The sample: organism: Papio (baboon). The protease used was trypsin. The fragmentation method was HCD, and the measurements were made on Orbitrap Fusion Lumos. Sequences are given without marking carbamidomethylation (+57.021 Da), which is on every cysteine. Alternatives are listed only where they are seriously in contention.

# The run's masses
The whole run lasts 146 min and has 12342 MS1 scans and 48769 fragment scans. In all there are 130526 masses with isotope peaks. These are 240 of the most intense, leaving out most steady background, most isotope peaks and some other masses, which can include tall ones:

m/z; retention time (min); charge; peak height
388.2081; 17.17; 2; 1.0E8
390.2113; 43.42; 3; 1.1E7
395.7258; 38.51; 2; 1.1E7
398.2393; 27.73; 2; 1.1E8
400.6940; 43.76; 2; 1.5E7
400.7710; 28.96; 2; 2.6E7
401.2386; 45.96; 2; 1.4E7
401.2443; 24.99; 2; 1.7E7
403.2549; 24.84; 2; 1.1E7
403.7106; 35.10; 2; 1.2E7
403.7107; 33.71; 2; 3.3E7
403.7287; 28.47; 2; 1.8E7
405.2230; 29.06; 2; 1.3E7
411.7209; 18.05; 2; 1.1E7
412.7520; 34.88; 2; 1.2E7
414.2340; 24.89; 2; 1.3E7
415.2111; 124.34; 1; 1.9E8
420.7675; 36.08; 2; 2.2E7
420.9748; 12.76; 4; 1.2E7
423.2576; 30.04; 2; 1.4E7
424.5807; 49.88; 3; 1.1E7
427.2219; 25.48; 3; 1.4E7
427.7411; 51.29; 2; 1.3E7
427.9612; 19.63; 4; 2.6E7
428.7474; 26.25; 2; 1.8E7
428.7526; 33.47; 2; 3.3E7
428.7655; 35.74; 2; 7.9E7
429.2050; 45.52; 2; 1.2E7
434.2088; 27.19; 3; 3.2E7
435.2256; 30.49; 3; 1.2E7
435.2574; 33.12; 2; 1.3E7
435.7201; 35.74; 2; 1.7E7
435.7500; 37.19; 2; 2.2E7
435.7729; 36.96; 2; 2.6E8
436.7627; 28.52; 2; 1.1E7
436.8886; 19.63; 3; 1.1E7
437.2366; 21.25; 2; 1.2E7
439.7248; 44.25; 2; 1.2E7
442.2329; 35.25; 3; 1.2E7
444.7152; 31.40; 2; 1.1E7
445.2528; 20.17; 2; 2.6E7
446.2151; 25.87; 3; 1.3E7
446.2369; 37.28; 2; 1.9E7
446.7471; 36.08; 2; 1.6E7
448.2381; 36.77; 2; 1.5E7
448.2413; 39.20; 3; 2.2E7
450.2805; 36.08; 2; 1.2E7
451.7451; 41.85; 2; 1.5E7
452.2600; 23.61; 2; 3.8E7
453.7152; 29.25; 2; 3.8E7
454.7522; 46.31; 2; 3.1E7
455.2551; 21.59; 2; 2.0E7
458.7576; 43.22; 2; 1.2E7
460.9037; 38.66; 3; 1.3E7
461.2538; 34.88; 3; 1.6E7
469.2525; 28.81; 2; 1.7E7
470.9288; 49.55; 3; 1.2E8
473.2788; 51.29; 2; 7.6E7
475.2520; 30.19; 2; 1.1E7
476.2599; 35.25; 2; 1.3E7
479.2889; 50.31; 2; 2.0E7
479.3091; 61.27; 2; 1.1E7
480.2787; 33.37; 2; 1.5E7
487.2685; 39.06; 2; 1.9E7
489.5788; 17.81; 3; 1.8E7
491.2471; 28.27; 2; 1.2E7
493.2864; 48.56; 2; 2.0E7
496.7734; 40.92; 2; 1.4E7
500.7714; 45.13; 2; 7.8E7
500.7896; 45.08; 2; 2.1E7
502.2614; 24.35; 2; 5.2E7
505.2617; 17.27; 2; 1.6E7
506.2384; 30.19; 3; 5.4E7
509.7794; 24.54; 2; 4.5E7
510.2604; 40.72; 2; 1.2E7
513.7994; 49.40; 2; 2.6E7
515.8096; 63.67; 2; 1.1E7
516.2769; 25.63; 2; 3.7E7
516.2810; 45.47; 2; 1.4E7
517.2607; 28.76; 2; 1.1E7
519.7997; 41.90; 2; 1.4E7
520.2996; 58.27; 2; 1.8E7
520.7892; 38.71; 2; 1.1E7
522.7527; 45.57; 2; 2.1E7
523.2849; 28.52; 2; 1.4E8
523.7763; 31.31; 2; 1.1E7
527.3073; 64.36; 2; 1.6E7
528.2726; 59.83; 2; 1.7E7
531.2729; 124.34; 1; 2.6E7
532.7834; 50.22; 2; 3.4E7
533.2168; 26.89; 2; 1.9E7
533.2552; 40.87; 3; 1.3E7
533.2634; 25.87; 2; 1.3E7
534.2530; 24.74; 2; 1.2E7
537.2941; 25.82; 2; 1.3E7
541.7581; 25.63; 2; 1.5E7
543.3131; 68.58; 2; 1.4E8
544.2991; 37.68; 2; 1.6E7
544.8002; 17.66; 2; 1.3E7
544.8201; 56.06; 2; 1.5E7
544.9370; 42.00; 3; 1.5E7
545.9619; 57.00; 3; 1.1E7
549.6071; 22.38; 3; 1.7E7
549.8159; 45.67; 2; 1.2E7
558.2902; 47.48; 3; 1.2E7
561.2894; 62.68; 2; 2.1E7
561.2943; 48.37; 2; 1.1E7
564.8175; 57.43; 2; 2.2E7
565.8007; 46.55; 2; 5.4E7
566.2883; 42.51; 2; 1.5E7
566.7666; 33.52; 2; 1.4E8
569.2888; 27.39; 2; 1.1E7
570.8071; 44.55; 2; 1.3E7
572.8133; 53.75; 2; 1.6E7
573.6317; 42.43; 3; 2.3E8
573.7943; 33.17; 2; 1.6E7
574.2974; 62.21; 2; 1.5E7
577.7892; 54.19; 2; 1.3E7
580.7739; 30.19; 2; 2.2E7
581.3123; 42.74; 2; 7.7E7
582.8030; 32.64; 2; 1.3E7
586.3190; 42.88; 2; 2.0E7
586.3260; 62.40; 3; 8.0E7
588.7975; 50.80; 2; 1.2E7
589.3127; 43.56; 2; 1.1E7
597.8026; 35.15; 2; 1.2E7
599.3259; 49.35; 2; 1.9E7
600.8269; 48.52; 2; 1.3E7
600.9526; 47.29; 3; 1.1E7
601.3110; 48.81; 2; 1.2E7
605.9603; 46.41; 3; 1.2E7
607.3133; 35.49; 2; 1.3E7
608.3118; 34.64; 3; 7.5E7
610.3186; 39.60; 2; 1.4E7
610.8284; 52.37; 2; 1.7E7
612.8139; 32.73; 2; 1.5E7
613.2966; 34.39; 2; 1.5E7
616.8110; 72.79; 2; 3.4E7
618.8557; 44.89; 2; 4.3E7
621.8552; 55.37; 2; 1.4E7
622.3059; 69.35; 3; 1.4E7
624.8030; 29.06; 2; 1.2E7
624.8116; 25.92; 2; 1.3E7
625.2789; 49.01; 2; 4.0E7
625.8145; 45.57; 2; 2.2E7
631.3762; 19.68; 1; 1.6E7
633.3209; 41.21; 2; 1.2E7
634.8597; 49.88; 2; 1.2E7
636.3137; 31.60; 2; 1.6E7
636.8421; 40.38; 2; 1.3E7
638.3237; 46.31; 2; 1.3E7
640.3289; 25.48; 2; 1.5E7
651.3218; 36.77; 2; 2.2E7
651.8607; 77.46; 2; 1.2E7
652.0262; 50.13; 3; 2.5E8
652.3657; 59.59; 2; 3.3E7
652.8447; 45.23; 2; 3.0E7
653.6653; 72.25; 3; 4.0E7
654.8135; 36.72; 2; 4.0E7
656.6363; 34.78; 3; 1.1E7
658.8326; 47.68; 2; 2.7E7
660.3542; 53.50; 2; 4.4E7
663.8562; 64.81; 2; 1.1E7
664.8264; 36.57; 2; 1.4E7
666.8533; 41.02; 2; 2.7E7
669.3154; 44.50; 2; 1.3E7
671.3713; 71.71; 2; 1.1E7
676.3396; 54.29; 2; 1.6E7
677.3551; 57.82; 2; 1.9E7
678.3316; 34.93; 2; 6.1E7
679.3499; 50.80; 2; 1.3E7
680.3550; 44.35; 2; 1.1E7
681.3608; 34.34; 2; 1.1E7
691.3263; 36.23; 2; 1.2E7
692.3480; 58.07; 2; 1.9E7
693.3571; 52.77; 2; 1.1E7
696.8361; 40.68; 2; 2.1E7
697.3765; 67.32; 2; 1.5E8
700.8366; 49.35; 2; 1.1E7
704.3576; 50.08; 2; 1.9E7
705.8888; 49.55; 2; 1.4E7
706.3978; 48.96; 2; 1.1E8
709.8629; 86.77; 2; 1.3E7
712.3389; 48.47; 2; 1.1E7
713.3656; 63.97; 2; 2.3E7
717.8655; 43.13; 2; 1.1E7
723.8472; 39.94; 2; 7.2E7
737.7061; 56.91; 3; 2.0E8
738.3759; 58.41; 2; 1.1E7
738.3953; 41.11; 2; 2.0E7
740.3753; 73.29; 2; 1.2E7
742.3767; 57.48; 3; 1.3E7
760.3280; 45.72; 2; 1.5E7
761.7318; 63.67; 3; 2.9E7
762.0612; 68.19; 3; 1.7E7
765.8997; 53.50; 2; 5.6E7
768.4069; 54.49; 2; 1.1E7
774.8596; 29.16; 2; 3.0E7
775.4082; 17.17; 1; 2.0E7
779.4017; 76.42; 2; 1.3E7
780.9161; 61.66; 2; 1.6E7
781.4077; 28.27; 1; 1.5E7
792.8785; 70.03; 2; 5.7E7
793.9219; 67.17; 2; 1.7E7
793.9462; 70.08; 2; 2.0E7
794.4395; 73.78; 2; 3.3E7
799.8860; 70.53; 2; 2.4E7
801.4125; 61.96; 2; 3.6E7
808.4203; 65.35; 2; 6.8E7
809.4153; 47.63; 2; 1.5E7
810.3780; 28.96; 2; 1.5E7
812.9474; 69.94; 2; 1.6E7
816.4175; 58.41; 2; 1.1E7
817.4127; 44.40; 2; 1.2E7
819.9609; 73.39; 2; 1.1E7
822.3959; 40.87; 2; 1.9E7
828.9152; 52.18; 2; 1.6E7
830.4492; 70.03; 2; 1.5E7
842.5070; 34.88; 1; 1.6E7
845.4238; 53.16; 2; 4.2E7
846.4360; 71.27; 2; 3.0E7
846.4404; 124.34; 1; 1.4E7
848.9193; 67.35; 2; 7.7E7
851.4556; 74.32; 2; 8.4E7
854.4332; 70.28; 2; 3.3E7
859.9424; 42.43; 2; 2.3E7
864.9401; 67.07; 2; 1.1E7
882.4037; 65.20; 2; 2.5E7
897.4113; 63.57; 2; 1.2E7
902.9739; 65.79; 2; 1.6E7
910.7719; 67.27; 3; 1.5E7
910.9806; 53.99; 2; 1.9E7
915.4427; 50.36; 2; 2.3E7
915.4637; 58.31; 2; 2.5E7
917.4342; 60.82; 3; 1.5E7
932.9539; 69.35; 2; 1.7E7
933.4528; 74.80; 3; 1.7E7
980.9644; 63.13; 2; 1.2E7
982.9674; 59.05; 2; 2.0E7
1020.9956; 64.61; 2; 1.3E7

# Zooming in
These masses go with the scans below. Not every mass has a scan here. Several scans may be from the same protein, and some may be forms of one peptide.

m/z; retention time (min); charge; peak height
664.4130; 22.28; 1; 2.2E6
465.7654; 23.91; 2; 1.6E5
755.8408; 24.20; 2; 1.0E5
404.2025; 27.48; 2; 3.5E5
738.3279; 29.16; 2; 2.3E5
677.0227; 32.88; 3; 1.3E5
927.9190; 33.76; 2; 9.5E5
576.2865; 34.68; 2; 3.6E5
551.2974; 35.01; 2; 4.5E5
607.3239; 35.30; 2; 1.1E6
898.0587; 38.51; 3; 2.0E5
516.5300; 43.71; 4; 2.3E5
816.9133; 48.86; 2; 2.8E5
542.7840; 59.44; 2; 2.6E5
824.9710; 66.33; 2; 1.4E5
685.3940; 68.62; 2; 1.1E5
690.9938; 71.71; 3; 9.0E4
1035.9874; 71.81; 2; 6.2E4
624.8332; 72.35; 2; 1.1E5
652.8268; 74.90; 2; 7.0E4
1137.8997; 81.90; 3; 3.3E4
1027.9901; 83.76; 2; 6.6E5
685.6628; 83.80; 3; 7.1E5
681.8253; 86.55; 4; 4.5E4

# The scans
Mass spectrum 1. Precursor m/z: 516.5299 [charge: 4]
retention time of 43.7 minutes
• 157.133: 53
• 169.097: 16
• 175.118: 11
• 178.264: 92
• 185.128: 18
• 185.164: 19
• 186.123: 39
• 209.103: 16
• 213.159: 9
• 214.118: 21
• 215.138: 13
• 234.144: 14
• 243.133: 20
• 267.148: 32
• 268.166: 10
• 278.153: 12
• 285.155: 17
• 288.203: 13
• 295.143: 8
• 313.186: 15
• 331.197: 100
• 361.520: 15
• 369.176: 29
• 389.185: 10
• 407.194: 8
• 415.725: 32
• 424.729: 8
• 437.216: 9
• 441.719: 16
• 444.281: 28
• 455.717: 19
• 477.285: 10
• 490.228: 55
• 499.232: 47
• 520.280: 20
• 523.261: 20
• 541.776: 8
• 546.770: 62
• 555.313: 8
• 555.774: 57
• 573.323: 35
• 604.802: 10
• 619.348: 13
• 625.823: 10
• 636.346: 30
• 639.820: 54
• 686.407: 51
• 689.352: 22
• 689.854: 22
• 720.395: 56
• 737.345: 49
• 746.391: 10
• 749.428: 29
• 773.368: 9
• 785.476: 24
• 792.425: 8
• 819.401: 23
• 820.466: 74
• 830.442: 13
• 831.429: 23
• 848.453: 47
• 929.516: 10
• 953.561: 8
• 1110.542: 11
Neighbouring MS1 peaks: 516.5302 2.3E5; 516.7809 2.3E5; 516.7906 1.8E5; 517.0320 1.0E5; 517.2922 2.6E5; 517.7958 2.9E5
Fragment annotation: 209.103 is b2 | 234.144 is y2 | 268.166 is int. PAV | 313.186 is y3-H2O | 331.197 is y3 | 437.216 is b4 | 444.281 is y4 | 455.717 is b8²⁺ | 477.285 is y9²⁺ | 490.228 is b9-H2O²⁺ | 499.232 is b9²⁺ | 546.770 is b10-H2O²⁺ | 555.313 is y5-H2O | 555.774 is b10²⁺ | 573.323 is y5 | 639.820 is b12²⁺ | 686.407 is y6 | 689.352 is b13²⁺ | 689.854 is b13²⁺+i | 773.368 is b7 | 785.476 is y7 | 953.561 is y9 | 1110.542 is b10
Putative IDs:
#1 HALDAHQHSIPAVLEIPSK, 0.99

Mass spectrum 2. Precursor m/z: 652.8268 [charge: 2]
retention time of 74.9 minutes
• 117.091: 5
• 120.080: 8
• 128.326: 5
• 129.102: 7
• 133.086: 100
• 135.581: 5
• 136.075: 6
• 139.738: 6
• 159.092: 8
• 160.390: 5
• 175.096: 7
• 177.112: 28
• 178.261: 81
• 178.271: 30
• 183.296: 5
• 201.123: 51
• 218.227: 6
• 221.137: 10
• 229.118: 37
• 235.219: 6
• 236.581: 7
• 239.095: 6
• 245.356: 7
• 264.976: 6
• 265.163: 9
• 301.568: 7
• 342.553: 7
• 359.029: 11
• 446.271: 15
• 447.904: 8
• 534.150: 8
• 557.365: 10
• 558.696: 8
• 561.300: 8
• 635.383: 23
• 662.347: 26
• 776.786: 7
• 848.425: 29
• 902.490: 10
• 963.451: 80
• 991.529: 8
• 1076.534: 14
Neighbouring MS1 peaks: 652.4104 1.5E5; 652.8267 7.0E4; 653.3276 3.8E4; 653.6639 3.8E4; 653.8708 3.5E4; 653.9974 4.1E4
Fragment annotation: 159.092 is immonium W | 201.123 is a2 | 229.118 is b2 | 446.271 is y4 | 561.300 is y5 | 662.347 is y6 | 848.425 is y7 | 963.451 is y8 | 1076.534 is y9
Putative IDs:
#1 DLIDWTDGITR, 0.99

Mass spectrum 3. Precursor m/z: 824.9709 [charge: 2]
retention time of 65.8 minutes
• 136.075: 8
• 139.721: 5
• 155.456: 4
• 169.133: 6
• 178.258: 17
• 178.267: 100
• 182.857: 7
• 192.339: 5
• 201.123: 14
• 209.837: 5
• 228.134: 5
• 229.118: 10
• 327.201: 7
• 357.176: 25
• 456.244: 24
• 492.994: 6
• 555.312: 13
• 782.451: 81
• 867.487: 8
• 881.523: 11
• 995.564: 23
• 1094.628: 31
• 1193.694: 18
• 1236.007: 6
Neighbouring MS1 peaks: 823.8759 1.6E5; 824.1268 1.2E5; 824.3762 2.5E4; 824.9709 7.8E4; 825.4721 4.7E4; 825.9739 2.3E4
Fragment annotation: 201.123 is a2 | 228.134 is int. QV | 229.118 is b2 | 327.201 is int. QVV | 357.176 is b3 | 456.244 is b4 | 555.312 is b5 | 782.451 is y7 | 867.487 is b8 | 881.523 is y8 | 995.564 is y9 | 1094.628 is y10 | 1193.694 is y11
Putative IDs:
#1 DIQVVVNVPPTIQAR, 0.99

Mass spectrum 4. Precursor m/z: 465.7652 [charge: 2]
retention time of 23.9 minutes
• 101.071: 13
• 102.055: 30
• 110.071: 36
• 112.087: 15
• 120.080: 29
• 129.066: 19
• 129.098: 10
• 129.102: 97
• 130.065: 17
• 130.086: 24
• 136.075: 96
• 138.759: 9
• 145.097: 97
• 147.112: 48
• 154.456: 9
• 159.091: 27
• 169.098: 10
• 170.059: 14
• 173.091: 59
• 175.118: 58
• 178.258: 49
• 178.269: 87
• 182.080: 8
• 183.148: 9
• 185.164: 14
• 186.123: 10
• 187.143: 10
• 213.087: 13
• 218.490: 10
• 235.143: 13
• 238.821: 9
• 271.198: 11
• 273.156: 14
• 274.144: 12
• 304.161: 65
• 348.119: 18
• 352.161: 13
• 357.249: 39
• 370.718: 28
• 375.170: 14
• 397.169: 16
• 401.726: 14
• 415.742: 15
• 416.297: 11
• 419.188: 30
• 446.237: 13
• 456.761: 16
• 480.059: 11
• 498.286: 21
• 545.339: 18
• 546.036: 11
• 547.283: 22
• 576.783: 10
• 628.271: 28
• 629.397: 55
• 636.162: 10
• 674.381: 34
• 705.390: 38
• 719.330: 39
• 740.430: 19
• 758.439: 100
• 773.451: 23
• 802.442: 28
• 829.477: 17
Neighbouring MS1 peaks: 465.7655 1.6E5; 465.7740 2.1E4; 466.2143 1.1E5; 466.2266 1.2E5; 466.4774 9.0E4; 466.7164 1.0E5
Fragment annotation: 102.055 is immonium E | 112.087 is immonium R-NH3 | 145.097 is a2 | 173.091 is b2 | 175.118 is y1 | 370.718 is y6-H2O²⁺ | 456.761 is prec-H2O²⁺ | 629.397 is y5 | 740.430 is y6-H2O | 758.439 is y6 | 829.477 is y7
Putative IDs:
#1 TAELLEVR, 0.65
#2 another sequence or form, 0.35

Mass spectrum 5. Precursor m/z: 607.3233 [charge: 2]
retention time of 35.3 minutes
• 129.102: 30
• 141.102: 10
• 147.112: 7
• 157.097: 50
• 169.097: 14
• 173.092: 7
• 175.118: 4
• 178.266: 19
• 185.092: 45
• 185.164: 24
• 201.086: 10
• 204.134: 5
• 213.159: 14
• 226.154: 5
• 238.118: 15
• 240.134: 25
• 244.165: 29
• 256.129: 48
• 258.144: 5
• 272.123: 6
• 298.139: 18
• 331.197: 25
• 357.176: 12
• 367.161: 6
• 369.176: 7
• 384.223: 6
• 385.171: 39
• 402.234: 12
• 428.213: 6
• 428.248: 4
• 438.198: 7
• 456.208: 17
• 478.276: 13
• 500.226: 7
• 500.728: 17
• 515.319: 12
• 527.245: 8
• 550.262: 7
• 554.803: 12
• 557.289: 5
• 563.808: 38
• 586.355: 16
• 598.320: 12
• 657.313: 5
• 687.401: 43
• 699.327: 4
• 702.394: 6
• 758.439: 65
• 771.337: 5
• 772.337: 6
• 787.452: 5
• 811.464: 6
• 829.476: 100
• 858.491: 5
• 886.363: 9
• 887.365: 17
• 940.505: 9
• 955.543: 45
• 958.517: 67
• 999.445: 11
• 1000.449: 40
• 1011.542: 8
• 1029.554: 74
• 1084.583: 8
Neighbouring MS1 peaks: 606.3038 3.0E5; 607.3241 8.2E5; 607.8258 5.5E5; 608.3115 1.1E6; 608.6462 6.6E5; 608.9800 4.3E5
Fragment annotation: 129.102 is y1-H2O | 141.102 is int. PA-CO | 147.112 is y1 | 157.097 is a2 | 169.097 is int. PA | 173.092 is int. AT | 185.092 is b2 | 201.086 is int. AE | 226.154 is y2-H2O | 238.118 is b3-H2O | 244.165 is y2 | 256.129 is b3 | 272.123 is int. AEA | 298.139 is int. PAE | 331.197 is y3 | 357.176 is a4 | 367.161 is b4-H2O | 369.176 is int. PAEA | 384.223 is y4-H2O | 385.171 is b4 | 402.234 is y4 | 428.213 is a5 | 438.198 is b5-H2O | 456.208 is b5 | 515.319 is y5 | 527.245 is b6 | 554.803 is y12-H2O²⁺ | 563.808 is y12²⁺ | 586.355 is y6 | 598.320 is prec-H2O²⁺ | 687.401 is y7 | 699.327 is b8 | 758.439 is y8 | 811.464 is y9-H2O | 829.476 is y9 | 940.505 is y10-H2O | 958.517 is y10 | 1011.542 is y11-H2O | 1029.554 is y11
Putative IDs:
#1 SPAEAATALASPK, 0.99
Likely interfering peptide: KEPAVLELEGK (2+, m/z 606.84): 204.134 is y2 | 258.144 is b2 | 787.452 is y7 | 858.491 is y8 | 955.543 is y9 | 1084.583 is y10

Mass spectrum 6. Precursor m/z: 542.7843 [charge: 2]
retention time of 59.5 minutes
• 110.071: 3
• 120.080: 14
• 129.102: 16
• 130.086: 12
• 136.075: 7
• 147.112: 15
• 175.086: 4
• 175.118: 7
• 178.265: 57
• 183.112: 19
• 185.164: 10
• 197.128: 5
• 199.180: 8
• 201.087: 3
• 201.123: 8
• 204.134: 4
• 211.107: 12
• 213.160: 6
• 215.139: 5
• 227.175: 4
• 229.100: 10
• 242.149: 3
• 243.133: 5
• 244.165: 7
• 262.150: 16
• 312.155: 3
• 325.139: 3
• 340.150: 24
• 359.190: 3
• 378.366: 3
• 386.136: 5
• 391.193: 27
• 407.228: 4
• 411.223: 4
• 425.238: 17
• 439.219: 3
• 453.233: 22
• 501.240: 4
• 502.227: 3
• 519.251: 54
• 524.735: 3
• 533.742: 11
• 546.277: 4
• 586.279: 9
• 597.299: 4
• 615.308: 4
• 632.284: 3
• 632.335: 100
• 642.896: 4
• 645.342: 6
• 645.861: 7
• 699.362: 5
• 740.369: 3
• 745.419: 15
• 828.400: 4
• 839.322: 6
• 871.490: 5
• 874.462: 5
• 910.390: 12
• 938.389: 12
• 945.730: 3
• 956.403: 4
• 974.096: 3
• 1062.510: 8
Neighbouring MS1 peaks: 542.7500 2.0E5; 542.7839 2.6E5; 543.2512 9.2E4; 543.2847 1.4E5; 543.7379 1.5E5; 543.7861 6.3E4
Fragment annotation: 175.118 is y1 | 183.112 is a2 | 199.180 is int. IL-CO | 211.107 is b2 | 215.139 is int. EI-CO | 227.175 is int. IL | 242.149 is int. LQ | 243.133 is int. EI | 262.150 is y2 | 312.155 is a3 | 340.150 is b3 | 391.193 is y3 | 425.238 is a4 | 453.233 is b4 | 501.240 is y4-H2O | 502.227 is y4-NH3 | 519.251 is y4 | 615.308 is y5-NH3 | 632.335 is y5 | 745.419 is y6 | 874.462 is y7
Putative IDs:
#1 [Gln->pyro-Glu]-QVEILQESR, 0.99

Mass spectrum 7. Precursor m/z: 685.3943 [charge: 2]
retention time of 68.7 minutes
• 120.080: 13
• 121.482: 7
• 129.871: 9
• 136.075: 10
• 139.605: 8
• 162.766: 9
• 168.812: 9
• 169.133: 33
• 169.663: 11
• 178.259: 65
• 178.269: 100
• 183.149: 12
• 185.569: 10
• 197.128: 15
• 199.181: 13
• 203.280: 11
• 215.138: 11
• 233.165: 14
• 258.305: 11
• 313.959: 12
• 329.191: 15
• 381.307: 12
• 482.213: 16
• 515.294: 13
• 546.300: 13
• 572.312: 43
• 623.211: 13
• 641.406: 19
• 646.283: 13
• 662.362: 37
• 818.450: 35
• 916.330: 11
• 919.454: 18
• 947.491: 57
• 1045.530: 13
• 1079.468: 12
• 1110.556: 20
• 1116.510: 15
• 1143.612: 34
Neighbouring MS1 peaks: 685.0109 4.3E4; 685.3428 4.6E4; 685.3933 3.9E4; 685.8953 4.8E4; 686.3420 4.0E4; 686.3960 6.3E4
Fragment annotation: 120.080 is immonium F | 199.181 is a2 | 329.191 is y3 | 515.294 is y5 | 572.312 is y11²⁺ | 662.362 is y6 | 818.450 is y8 | 947.491 is y9 | 1143.612 is y11
Putative IDs:
#1 LLPVEGVFSVPGR, 0.99

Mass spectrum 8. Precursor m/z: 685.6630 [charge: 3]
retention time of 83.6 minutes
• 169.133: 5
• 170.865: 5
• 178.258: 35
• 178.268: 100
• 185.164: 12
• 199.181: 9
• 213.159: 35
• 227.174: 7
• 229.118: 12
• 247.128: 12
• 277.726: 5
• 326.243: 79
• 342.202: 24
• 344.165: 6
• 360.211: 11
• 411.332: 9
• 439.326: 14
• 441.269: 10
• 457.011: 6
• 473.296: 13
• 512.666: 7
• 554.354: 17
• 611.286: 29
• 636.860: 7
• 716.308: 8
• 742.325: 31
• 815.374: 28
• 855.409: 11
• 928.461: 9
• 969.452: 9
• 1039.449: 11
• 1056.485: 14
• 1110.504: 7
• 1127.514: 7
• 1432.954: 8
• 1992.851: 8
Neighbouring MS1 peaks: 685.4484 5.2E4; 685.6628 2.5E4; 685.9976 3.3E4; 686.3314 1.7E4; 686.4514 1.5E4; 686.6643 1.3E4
Fragment annotation: 169.133 is a2 | 611.286 is y5 | 742.325 is y6 | 815.374 is b8 | 855.409 is y7 | 928.461 is b9 | 969.452 is y8 | 1039.449 is y9-NH3 | 1056.485 is y9 | 1110.504 is y10-NH3 | 1127.514 is y10
Putative IDs:
#1 VPSTETEALASNLMGMFEK, 0.90

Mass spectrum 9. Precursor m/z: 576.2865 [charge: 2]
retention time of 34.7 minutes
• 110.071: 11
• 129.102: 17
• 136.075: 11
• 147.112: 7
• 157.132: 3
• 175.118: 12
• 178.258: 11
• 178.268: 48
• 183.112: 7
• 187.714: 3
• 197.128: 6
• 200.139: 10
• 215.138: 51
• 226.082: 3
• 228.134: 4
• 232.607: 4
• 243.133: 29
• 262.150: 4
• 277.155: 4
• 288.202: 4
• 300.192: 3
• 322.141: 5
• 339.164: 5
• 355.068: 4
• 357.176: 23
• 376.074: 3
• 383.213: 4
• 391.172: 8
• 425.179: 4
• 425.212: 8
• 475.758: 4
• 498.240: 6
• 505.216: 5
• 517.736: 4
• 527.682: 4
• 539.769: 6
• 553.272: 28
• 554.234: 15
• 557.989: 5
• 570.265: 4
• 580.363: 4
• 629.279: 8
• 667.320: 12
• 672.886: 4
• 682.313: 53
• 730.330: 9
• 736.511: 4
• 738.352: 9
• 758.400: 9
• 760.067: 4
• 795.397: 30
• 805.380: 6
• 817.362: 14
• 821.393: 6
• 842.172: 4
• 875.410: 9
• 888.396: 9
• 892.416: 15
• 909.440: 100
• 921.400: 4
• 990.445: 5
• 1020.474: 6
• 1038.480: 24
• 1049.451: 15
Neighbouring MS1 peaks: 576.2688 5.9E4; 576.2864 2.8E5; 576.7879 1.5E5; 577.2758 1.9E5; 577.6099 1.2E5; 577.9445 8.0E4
Fragment annotation: 136.075 is immonium Y | 175.118 is y1 | 200.139 is int. NL-CO | 215.138 is a2 | 228.134 is int. NL | 243.133 is b2 | 262.150 is y2 | 339.164 is b3-H2O | 357.176 is b3 | 425.212 is y3 | 553.272 is y4 | 682.313 is y5 | 795.397 is y6 | 892.416 is y7-NH3 | 909.440 is y7 | 1020.474 is y8-H2O | 1038.480 is y8
Putative IDs:
#1 LENLEQYSR, 0.99

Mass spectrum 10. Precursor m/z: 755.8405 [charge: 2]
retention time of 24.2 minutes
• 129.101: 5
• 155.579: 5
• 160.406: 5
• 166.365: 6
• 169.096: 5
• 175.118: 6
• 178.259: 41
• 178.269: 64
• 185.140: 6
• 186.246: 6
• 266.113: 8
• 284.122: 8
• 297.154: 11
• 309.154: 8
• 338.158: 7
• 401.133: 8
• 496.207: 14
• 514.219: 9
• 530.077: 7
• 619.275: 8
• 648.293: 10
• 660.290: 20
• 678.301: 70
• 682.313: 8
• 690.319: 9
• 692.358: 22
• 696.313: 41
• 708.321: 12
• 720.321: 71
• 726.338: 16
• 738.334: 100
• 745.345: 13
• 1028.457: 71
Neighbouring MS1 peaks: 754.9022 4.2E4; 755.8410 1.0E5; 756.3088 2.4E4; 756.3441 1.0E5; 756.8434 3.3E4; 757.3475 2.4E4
Fragment annotation: 175.118 is y1 | 266.113 is b3-H2O | 284.122 is b3 | 619.275 is b7-H2O | 648.293 is y6 | 682.313 is y14-H2O²⁺ | 745.345 is y7 | 1028.457 is y10
Putative IDs:
#1 EGPAQPGEPEAEGSR, 0.90

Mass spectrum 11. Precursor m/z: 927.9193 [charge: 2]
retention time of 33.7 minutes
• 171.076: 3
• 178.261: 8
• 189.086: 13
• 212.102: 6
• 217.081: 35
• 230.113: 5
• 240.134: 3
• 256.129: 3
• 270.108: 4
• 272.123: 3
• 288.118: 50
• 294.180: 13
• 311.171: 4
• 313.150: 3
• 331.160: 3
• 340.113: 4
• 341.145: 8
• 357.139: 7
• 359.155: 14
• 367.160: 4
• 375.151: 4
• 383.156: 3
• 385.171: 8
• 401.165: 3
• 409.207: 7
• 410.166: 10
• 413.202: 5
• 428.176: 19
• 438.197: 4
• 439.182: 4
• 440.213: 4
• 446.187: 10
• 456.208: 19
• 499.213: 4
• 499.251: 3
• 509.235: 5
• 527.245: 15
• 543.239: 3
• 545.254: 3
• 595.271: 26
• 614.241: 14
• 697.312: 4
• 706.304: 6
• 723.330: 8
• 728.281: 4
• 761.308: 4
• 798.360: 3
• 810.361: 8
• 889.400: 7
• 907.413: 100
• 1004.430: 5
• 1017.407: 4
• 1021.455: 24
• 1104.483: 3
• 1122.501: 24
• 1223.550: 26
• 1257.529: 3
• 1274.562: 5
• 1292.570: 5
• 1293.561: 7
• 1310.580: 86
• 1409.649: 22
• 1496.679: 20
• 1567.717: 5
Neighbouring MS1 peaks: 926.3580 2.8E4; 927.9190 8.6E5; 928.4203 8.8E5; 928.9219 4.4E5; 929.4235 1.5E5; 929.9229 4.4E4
Fragment annotation: 189.086 is a2 | 212.102 is int. NP | 217.081 is b2 | 230.113 is int. AAS | 270.108 is b3-H2O | 272.123 is int. EAA | 288.118 is b3 | 294.180 is y2 | 313.150 is int. TNP | 331.160 is a4 | 341.145 is b4-H2O | 359.155 is b4 | 409.207 is y3 | 428.176 is b5-H2O | 446.187 is b5 | 499.213 is int. PSQGE | 527.245 is b6-H2O | 545.254 is b6 | 595.271 is y5 | 614.241 is int. PSQGED | 706.304 is y6-NH3 | 723.330 is y6 | 810.361 is y7 | 889.400 is y8-H2O | 907.413 is y8 | 1004.430 is y9-NH3 | 1021.455 is y9 | 1104.483 is y10-H2O | 1122.501 is y10 | 1223.550 is y11 | 1292.570 is y12-H2O | 1293.561 is y12-NH3 | 1310.580 is y12 | 1409.649 is y13 | 1496.679 is y14 | 1567.717 is y15
Putative IDs:
#1 SEAASVSTTNPSQGEDFK, 0.99

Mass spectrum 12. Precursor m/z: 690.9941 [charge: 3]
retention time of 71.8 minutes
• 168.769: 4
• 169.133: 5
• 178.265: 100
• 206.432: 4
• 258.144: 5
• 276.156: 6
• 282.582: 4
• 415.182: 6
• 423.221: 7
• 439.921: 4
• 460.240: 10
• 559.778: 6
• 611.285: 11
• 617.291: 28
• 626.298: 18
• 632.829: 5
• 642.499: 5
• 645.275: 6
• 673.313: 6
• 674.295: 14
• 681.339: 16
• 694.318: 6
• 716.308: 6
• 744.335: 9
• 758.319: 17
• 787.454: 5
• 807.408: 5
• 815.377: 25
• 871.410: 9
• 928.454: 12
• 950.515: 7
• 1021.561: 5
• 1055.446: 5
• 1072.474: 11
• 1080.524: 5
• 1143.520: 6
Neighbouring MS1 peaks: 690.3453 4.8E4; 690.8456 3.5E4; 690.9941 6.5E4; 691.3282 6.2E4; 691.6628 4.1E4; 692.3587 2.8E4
Compared with scan 8, this peptide measures about 15.99 Da heavier. The peaks in common include that scan's b8, b9 and y5. Shifted by that mass: that scan's y6 to 758.319, y7 to 871.410, y9 to 1072.474, y10 to 1143.520.
Fragment annotation: 169.133 is a2 | 258.144 is y2-H2O | 276.156 is y2 | 415.182 is int. PSTE | 423.221 is y3 | 611.285 is y5 | 645.275 is int. PSTETE | 694.318 is y6-CH4SO | 744.335 is b7 | 758.319 is y6 | 807.408 is y7-CH4SO | 815.377 is b8 | 871.410 is y7 | 928.454 is b9 | 1055.446 is y9-NH3 | 1072.474 is y9 | 1143.520 is y10
Putative IDs:
#1 VPSTETEALASNLM[Oxidation]GMFEK, 0.95

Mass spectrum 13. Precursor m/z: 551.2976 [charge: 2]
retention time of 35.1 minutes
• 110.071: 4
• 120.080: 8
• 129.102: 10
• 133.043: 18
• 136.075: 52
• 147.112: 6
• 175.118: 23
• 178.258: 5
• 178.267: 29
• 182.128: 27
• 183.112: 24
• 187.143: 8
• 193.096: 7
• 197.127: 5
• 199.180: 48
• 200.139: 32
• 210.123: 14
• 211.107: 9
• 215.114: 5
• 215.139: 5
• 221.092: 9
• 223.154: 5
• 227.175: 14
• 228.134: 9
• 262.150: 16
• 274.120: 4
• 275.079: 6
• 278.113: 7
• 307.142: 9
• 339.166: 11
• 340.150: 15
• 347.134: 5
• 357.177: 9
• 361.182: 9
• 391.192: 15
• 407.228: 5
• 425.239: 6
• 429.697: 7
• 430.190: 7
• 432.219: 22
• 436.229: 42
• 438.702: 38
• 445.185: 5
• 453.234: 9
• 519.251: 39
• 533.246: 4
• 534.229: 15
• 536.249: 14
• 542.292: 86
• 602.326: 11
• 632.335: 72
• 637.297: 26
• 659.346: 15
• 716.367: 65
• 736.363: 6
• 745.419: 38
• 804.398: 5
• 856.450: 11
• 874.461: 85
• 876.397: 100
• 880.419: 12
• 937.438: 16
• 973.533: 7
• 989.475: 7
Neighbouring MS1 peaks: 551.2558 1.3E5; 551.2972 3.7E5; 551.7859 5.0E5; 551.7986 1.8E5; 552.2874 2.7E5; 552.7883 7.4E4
Compared with scan 6, the neutral mass is about 17.03 Da heavier. Shared peaks include scan 6's y1, y2, y3, y4, y5, y6 and y7. Shifted by that mass: scan 6's b2 to 228.134, b3 to 357.177.
Fragment annotation: 175.118 is y1 | 200.139 is a2 | 210.123 is b2-H2O | 211.107 is b2-NH3 | 228.134 is b2 | 262.150 is y2 | 339.166 is b3-H2O | 340.150 is b3-NH3 | 357.177 is b3 | 391.192 is y3 | 453.234 is b4-NH3 | 519.251 is y4 | 542.292 is prec-H2O²⁺ | 632.335 is y5 | 745.419 is y6 | 856.450 is y7-H2O | 874.461 is y7 | 973.533 is y8
Putative IDs:
#1 QVEILQESR, 0.99
Likely interfering peptide: LLCGGGIAADR (2+, m/z 551.79): 227.175 is b2 | 361.182 is y3 | 432.219 is y4 | 602.326 is y6 | 659.346 is y7 | 716.367 is y8 | 876.397 is y9 | 989.475 is y10

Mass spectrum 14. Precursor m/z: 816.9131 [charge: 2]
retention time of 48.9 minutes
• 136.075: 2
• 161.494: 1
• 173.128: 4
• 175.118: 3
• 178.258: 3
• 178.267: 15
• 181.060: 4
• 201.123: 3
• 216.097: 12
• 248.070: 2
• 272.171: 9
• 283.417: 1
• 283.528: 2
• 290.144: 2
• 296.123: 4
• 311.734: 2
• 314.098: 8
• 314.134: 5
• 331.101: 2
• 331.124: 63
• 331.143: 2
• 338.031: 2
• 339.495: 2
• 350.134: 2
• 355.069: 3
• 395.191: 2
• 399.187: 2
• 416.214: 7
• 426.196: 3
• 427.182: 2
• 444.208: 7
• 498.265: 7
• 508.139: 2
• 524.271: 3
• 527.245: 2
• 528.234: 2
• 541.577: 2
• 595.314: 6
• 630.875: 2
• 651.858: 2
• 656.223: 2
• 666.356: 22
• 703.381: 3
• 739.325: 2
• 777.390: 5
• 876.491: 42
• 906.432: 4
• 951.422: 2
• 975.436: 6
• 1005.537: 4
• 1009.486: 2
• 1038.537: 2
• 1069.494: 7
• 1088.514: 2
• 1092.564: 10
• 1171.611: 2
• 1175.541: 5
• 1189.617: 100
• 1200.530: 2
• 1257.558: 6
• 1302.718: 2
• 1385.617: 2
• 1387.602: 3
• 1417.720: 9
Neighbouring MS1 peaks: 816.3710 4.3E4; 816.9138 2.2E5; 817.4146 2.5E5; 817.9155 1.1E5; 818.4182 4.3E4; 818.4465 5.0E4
Fragment annotation: 175.118 is y1 | 216.097 is b2 | 272.171 is y2 | 296.123 is int. PSE-H2O | 314.098 is b3-NH3 | 314.134 is int. PSE | 331.124 is b3 | 395.191 is int. PAPE | 416.214 is a4 | 426.196 is b4-H2O | 427.182 is b4-NH3 | 444.208 is b4 | 498.265 is y4 | 524.271 is int. PSEPL | 595.314 is y11²⁺ | 651.858 is y12²⁺ | 666.356 is y6 | 739.325 is b7-H2O | 876.491 is y8 | 1005.537 is y9 | 1092.564 is y10 | 1171.611 is y11-H2O | 1189.617 is y11 | 1417.720 is y13
Putative IDs:
#1 SQDLPSEPLPAPEPR, 0.99

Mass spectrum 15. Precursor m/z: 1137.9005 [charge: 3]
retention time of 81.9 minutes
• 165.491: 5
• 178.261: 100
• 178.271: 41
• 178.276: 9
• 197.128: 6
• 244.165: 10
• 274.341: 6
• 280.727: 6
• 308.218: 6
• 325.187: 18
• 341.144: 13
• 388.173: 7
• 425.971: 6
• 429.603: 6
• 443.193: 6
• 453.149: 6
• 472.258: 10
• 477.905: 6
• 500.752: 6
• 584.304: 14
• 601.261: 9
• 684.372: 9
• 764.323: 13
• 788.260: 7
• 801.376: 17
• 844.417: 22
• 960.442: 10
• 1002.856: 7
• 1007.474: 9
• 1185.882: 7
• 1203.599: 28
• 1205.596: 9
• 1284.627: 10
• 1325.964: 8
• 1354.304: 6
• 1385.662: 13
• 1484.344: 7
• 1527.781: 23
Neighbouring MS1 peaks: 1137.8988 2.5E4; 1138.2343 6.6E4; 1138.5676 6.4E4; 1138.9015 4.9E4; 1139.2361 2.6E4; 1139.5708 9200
Fragment annotation: 244.165 is y2 | 325.187 is int. PVQ | 341.144 is int. PQD | 584.304 is y5 | 601.261 is int. PYPQD | 684.372 is int. PVQPVY | 844.417 is y7 | 1007.474 is y8 | 1203.599 is y10 | 1385.662 is b12 | 1527.781 is y13
Putative IDs:
#1 QQLQSPFEGQEIPMTGIPVQPVYPYPQDPK, 0.60
#2 another sequence or form, 0.40

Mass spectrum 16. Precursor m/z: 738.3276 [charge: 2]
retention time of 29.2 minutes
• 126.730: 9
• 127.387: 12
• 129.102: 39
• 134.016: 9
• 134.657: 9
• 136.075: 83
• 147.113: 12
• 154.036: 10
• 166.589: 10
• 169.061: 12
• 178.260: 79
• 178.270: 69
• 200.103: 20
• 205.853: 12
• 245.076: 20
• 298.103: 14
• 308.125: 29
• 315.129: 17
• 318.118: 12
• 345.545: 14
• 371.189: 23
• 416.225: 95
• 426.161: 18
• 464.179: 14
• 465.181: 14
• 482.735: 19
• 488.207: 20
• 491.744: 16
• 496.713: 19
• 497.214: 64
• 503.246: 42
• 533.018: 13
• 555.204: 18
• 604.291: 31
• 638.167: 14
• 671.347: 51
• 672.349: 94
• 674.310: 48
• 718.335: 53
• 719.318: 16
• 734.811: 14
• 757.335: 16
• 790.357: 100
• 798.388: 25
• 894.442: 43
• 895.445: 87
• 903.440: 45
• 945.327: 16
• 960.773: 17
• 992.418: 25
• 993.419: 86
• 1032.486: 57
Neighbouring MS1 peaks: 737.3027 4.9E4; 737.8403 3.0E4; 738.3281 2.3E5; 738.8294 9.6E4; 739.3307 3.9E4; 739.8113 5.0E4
Fragment annotation: 129.102 is y1-H2O | 147.113 is y1 | 245.076 is b2 | 298.103 is b3-H2O | 315.129 is int. DAQ | 371.189 is int. QEI | 426.161 is b4-H2O | 503.246 is y5 | 555.204 is b5-H2O | 604.291 is y6 | 719.318 is y7 | 757.335 is b7 | 790.357 is y8 | 903.440 is y9 | 1032.486 is y10
Putative IDs:
#1 EDAQEIADTPSGDK, 0.99

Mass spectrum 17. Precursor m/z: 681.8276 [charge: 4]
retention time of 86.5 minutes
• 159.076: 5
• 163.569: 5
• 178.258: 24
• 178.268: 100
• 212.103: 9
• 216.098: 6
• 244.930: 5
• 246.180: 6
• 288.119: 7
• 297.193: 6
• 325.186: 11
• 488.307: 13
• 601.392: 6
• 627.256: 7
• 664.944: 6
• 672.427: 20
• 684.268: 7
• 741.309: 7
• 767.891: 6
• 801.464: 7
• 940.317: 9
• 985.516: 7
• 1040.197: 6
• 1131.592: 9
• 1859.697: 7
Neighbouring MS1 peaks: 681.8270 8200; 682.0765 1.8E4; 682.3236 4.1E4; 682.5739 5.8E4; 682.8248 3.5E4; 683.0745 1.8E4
Fragment annotation: no ion series assigned
Putative IDs: unassigned

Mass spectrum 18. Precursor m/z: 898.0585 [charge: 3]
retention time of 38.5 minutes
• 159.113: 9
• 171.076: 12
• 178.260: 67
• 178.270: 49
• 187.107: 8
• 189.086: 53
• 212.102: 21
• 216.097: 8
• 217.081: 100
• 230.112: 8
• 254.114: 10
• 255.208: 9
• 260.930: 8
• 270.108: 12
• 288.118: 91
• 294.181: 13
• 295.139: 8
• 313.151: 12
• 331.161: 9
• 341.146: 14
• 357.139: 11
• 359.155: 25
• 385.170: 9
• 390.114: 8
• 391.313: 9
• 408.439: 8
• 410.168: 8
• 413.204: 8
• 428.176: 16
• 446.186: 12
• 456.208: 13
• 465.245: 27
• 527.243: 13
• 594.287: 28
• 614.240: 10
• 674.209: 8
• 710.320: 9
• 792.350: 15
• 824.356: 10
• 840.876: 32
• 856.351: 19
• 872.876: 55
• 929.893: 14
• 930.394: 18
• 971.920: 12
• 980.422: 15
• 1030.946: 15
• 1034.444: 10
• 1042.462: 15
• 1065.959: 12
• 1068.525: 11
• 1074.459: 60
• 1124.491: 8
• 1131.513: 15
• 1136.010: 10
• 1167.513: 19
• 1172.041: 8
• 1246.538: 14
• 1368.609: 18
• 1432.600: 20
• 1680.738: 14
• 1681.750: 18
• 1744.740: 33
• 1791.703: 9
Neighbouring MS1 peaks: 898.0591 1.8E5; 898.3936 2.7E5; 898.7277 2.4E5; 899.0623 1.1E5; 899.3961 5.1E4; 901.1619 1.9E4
Compared with scan 11, this peptide measures about 837.33 Da heavier. Shared peaks include scan 11's b2, b3, b4, b5 and y2. Moved by the same mass: that scan's y3 to 1246.538 (y10 here), y5 to 1432.600 (y12 here), y8 to 1744.740 (y15 here).
Fragment annotation: 159.113 is int. SV-CO | 187.107 is int. SV | 189.086 is a2 | 212.102 is int. NP | 216.097 is int. TN | 217.081 is b2 | 230.112 is int. AAS | 270.108 is b3-H2O | 288.118 is b3 | 294.181 is y2 | 295.139 is int. TNP-H2O | 313.151 is int. TNP | 331.161 is a4 | 341.146 is b4-H2O | 359.155 is b4 | 428.176 is b5-H2O | 446.186 is b5 | 465.245 is y4 | 527.243 is b6-H2O | 594.287 is y5 | 614.240 is int. PSQGED | 792.350 is y7-CH4SO | 824.356 is y14²⁺ | 840.876 is y15-CH4SO²⁺ | 856.351 is y7 | 872.876 is y15²⁺ | 929.893 is y16²⁺ | 930.394 is y16²⁺+i | 980.422 is y17²⁺ | 1030.946 is y18²⁺ | 1042.462 is y19-CH4SO²⁺ | 1074.459 is y19²⁺ | 1131.513 is y9 | 1167.513 is y21²⁺ | 1246.538 is y10 | 1368.609 is y12-CH4SO | 1432.600 is y12 | 1680.738 is y15-CH4SO | 1681.750 is y15-CH4SO+i | 1744.740 is y15
Putative IDs:
#1 SEAASVSTTNPSQGEDFKM[Oxidation]DEGNFK, 0.99

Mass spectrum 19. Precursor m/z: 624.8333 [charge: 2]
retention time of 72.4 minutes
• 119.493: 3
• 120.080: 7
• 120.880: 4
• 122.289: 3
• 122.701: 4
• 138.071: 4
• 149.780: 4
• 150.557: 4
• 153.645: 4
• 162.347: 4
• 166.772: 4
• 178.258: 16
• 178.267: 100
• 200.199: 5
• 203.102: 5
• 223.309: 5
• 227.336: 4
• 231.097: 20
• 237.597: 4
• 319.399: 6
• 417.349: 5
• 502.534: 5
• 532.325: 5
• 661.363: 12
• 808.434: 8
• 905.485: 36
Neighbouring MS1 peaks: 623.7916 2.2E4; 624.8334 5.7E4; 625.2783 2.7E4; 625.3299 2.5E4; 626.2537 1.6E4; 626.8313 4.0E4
Fragment annotation: 120.080 is immonium F | 203.102 is a2 | 231.097 is b2 | 532.325 is y4 | 661.363 is y5 | 808.434 is y6 | 905.485 is y7
Putative IDs:
#1 TEIPFEFPLR, 0.99

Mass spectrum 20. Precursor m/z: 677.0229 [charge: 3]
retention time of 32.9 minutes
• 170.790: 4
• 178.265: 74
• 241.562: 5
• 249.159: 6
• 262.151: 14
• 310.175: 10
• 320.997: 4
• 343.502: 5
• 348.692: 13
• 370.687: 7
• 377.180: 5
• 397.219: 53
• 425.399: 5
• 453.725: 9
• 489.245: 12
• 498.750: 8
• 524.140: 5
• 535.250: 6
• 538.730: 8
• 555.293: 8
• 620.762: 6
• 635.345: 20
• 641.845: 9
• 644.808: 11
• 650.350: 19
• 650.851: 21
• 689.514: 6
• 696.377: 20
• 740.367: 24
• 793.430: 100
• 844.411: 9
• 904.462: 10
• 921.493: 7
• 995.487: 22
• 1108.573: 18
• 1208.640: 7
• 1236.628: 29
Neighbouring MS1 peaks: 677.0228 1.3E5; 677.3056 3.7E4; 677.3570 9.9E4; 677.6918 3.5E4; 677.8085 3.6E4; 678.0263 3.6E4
Fragment annotation: 348.692 is y7²⁺ | 370.687 is b8²⁺ | 397.219 is y8²⁺ | 453.725 is b10-H2O²⁺ | 489.245 is b11-H2O²⁺ | 696.377 is y7 | 740.367 is b8 | 793.430 is y8 | 904.462 is y9-NH3 | 921.493 is y9 | 995.487 is b11 | 1108.573 is b12 | 1208.640 is a13 | 1236.628 is b13
Putative IDs:
#1 ARPAGSEAPSALQPPAAGQPR, 0.90

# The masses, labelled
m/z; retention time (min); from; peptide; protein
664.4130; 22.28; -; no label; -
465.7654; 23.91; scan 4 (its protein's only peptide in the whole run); TAELLEVR (uncertain); ZNF365, if the peptide is right (rests on one peptide)
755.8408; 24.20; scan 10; EGPAQPGEPEAEGSR; RIN1
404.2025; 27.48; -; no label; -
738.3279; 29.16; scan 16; EDAQEIADTPSGDK; a variant or close relative of ANXA6
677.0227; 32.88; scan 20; ARPAGSEAPSALQPPAAGQPR; STK32C
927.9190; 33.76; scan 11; SEAASVSTTNPSQGEDFK; NCAM1
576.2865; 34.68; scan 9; LENLEQYSR; NPTX1
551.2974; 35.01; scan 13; QVEILQESR; TBCA
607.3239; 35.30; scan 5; SPAEAATALASPK; NCAM1
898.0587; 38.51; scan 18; SEAASVSTTNPSQGEDFKM[Oxidation]DEGNFK; NCAM1
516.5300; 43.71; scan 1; HALDAHQHSIPAVLEIPSK; ATP6V1F
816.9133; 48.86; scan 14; SQDLPSEPLPAPEPR; STK32C
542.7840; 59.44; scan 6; [Gln->pyro-Glu]-QVEILQESR; TBCA
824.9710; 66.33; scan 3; DIQVVVNVPPTIQAR; NCAM1
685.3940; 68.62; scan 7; LLPVEGVFSVPGR; TUFM
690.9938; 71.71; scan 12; VPSTETEALASNLM[Oxidation]GMFEK; GDI1
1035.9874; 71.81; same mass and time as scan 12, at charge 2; VPSTETEALASNLM[Oxidation]GMFEK; GDI1
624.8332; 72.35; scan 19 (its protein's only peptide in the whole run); TEIPFEFPLR; VPS26C (rests on one peptide)
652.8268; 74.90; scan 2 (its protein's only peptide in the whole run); DLIDWTDGITR; Rab5 GDP/GTP exchange factor (A0A2I3NGX4) (rests on one peptide)
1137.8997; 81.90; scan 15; QQLQSPFEGQEIPMTGIPVQPVYPYPQDPK (uncertain); SHISA4, if the peptide is right
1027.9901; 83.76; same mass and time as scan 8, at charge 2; VPSTETEALASNLMGMFEK; GDI1
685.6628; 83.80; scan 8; VPSTETEALASNLMGMFEK; GDI1
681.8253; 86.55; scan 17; no label; -

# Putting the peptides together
- Scans 3, 5, 11 and 18: 4 peptides of Neural cell adhesion molecule 1 (NCAM1, A0A2I3NI70, Papio anubis). These scans cover residues 256-270 and 1064-1101 of its 1187 residues.
- Scans 14 and 20: 2 peptides of Serine/threonine-protein kinase 32C (STK32C, A0A096NSV8, Papio anubis). These scans cover residues 24-44 and 444-458 of its 485 residues.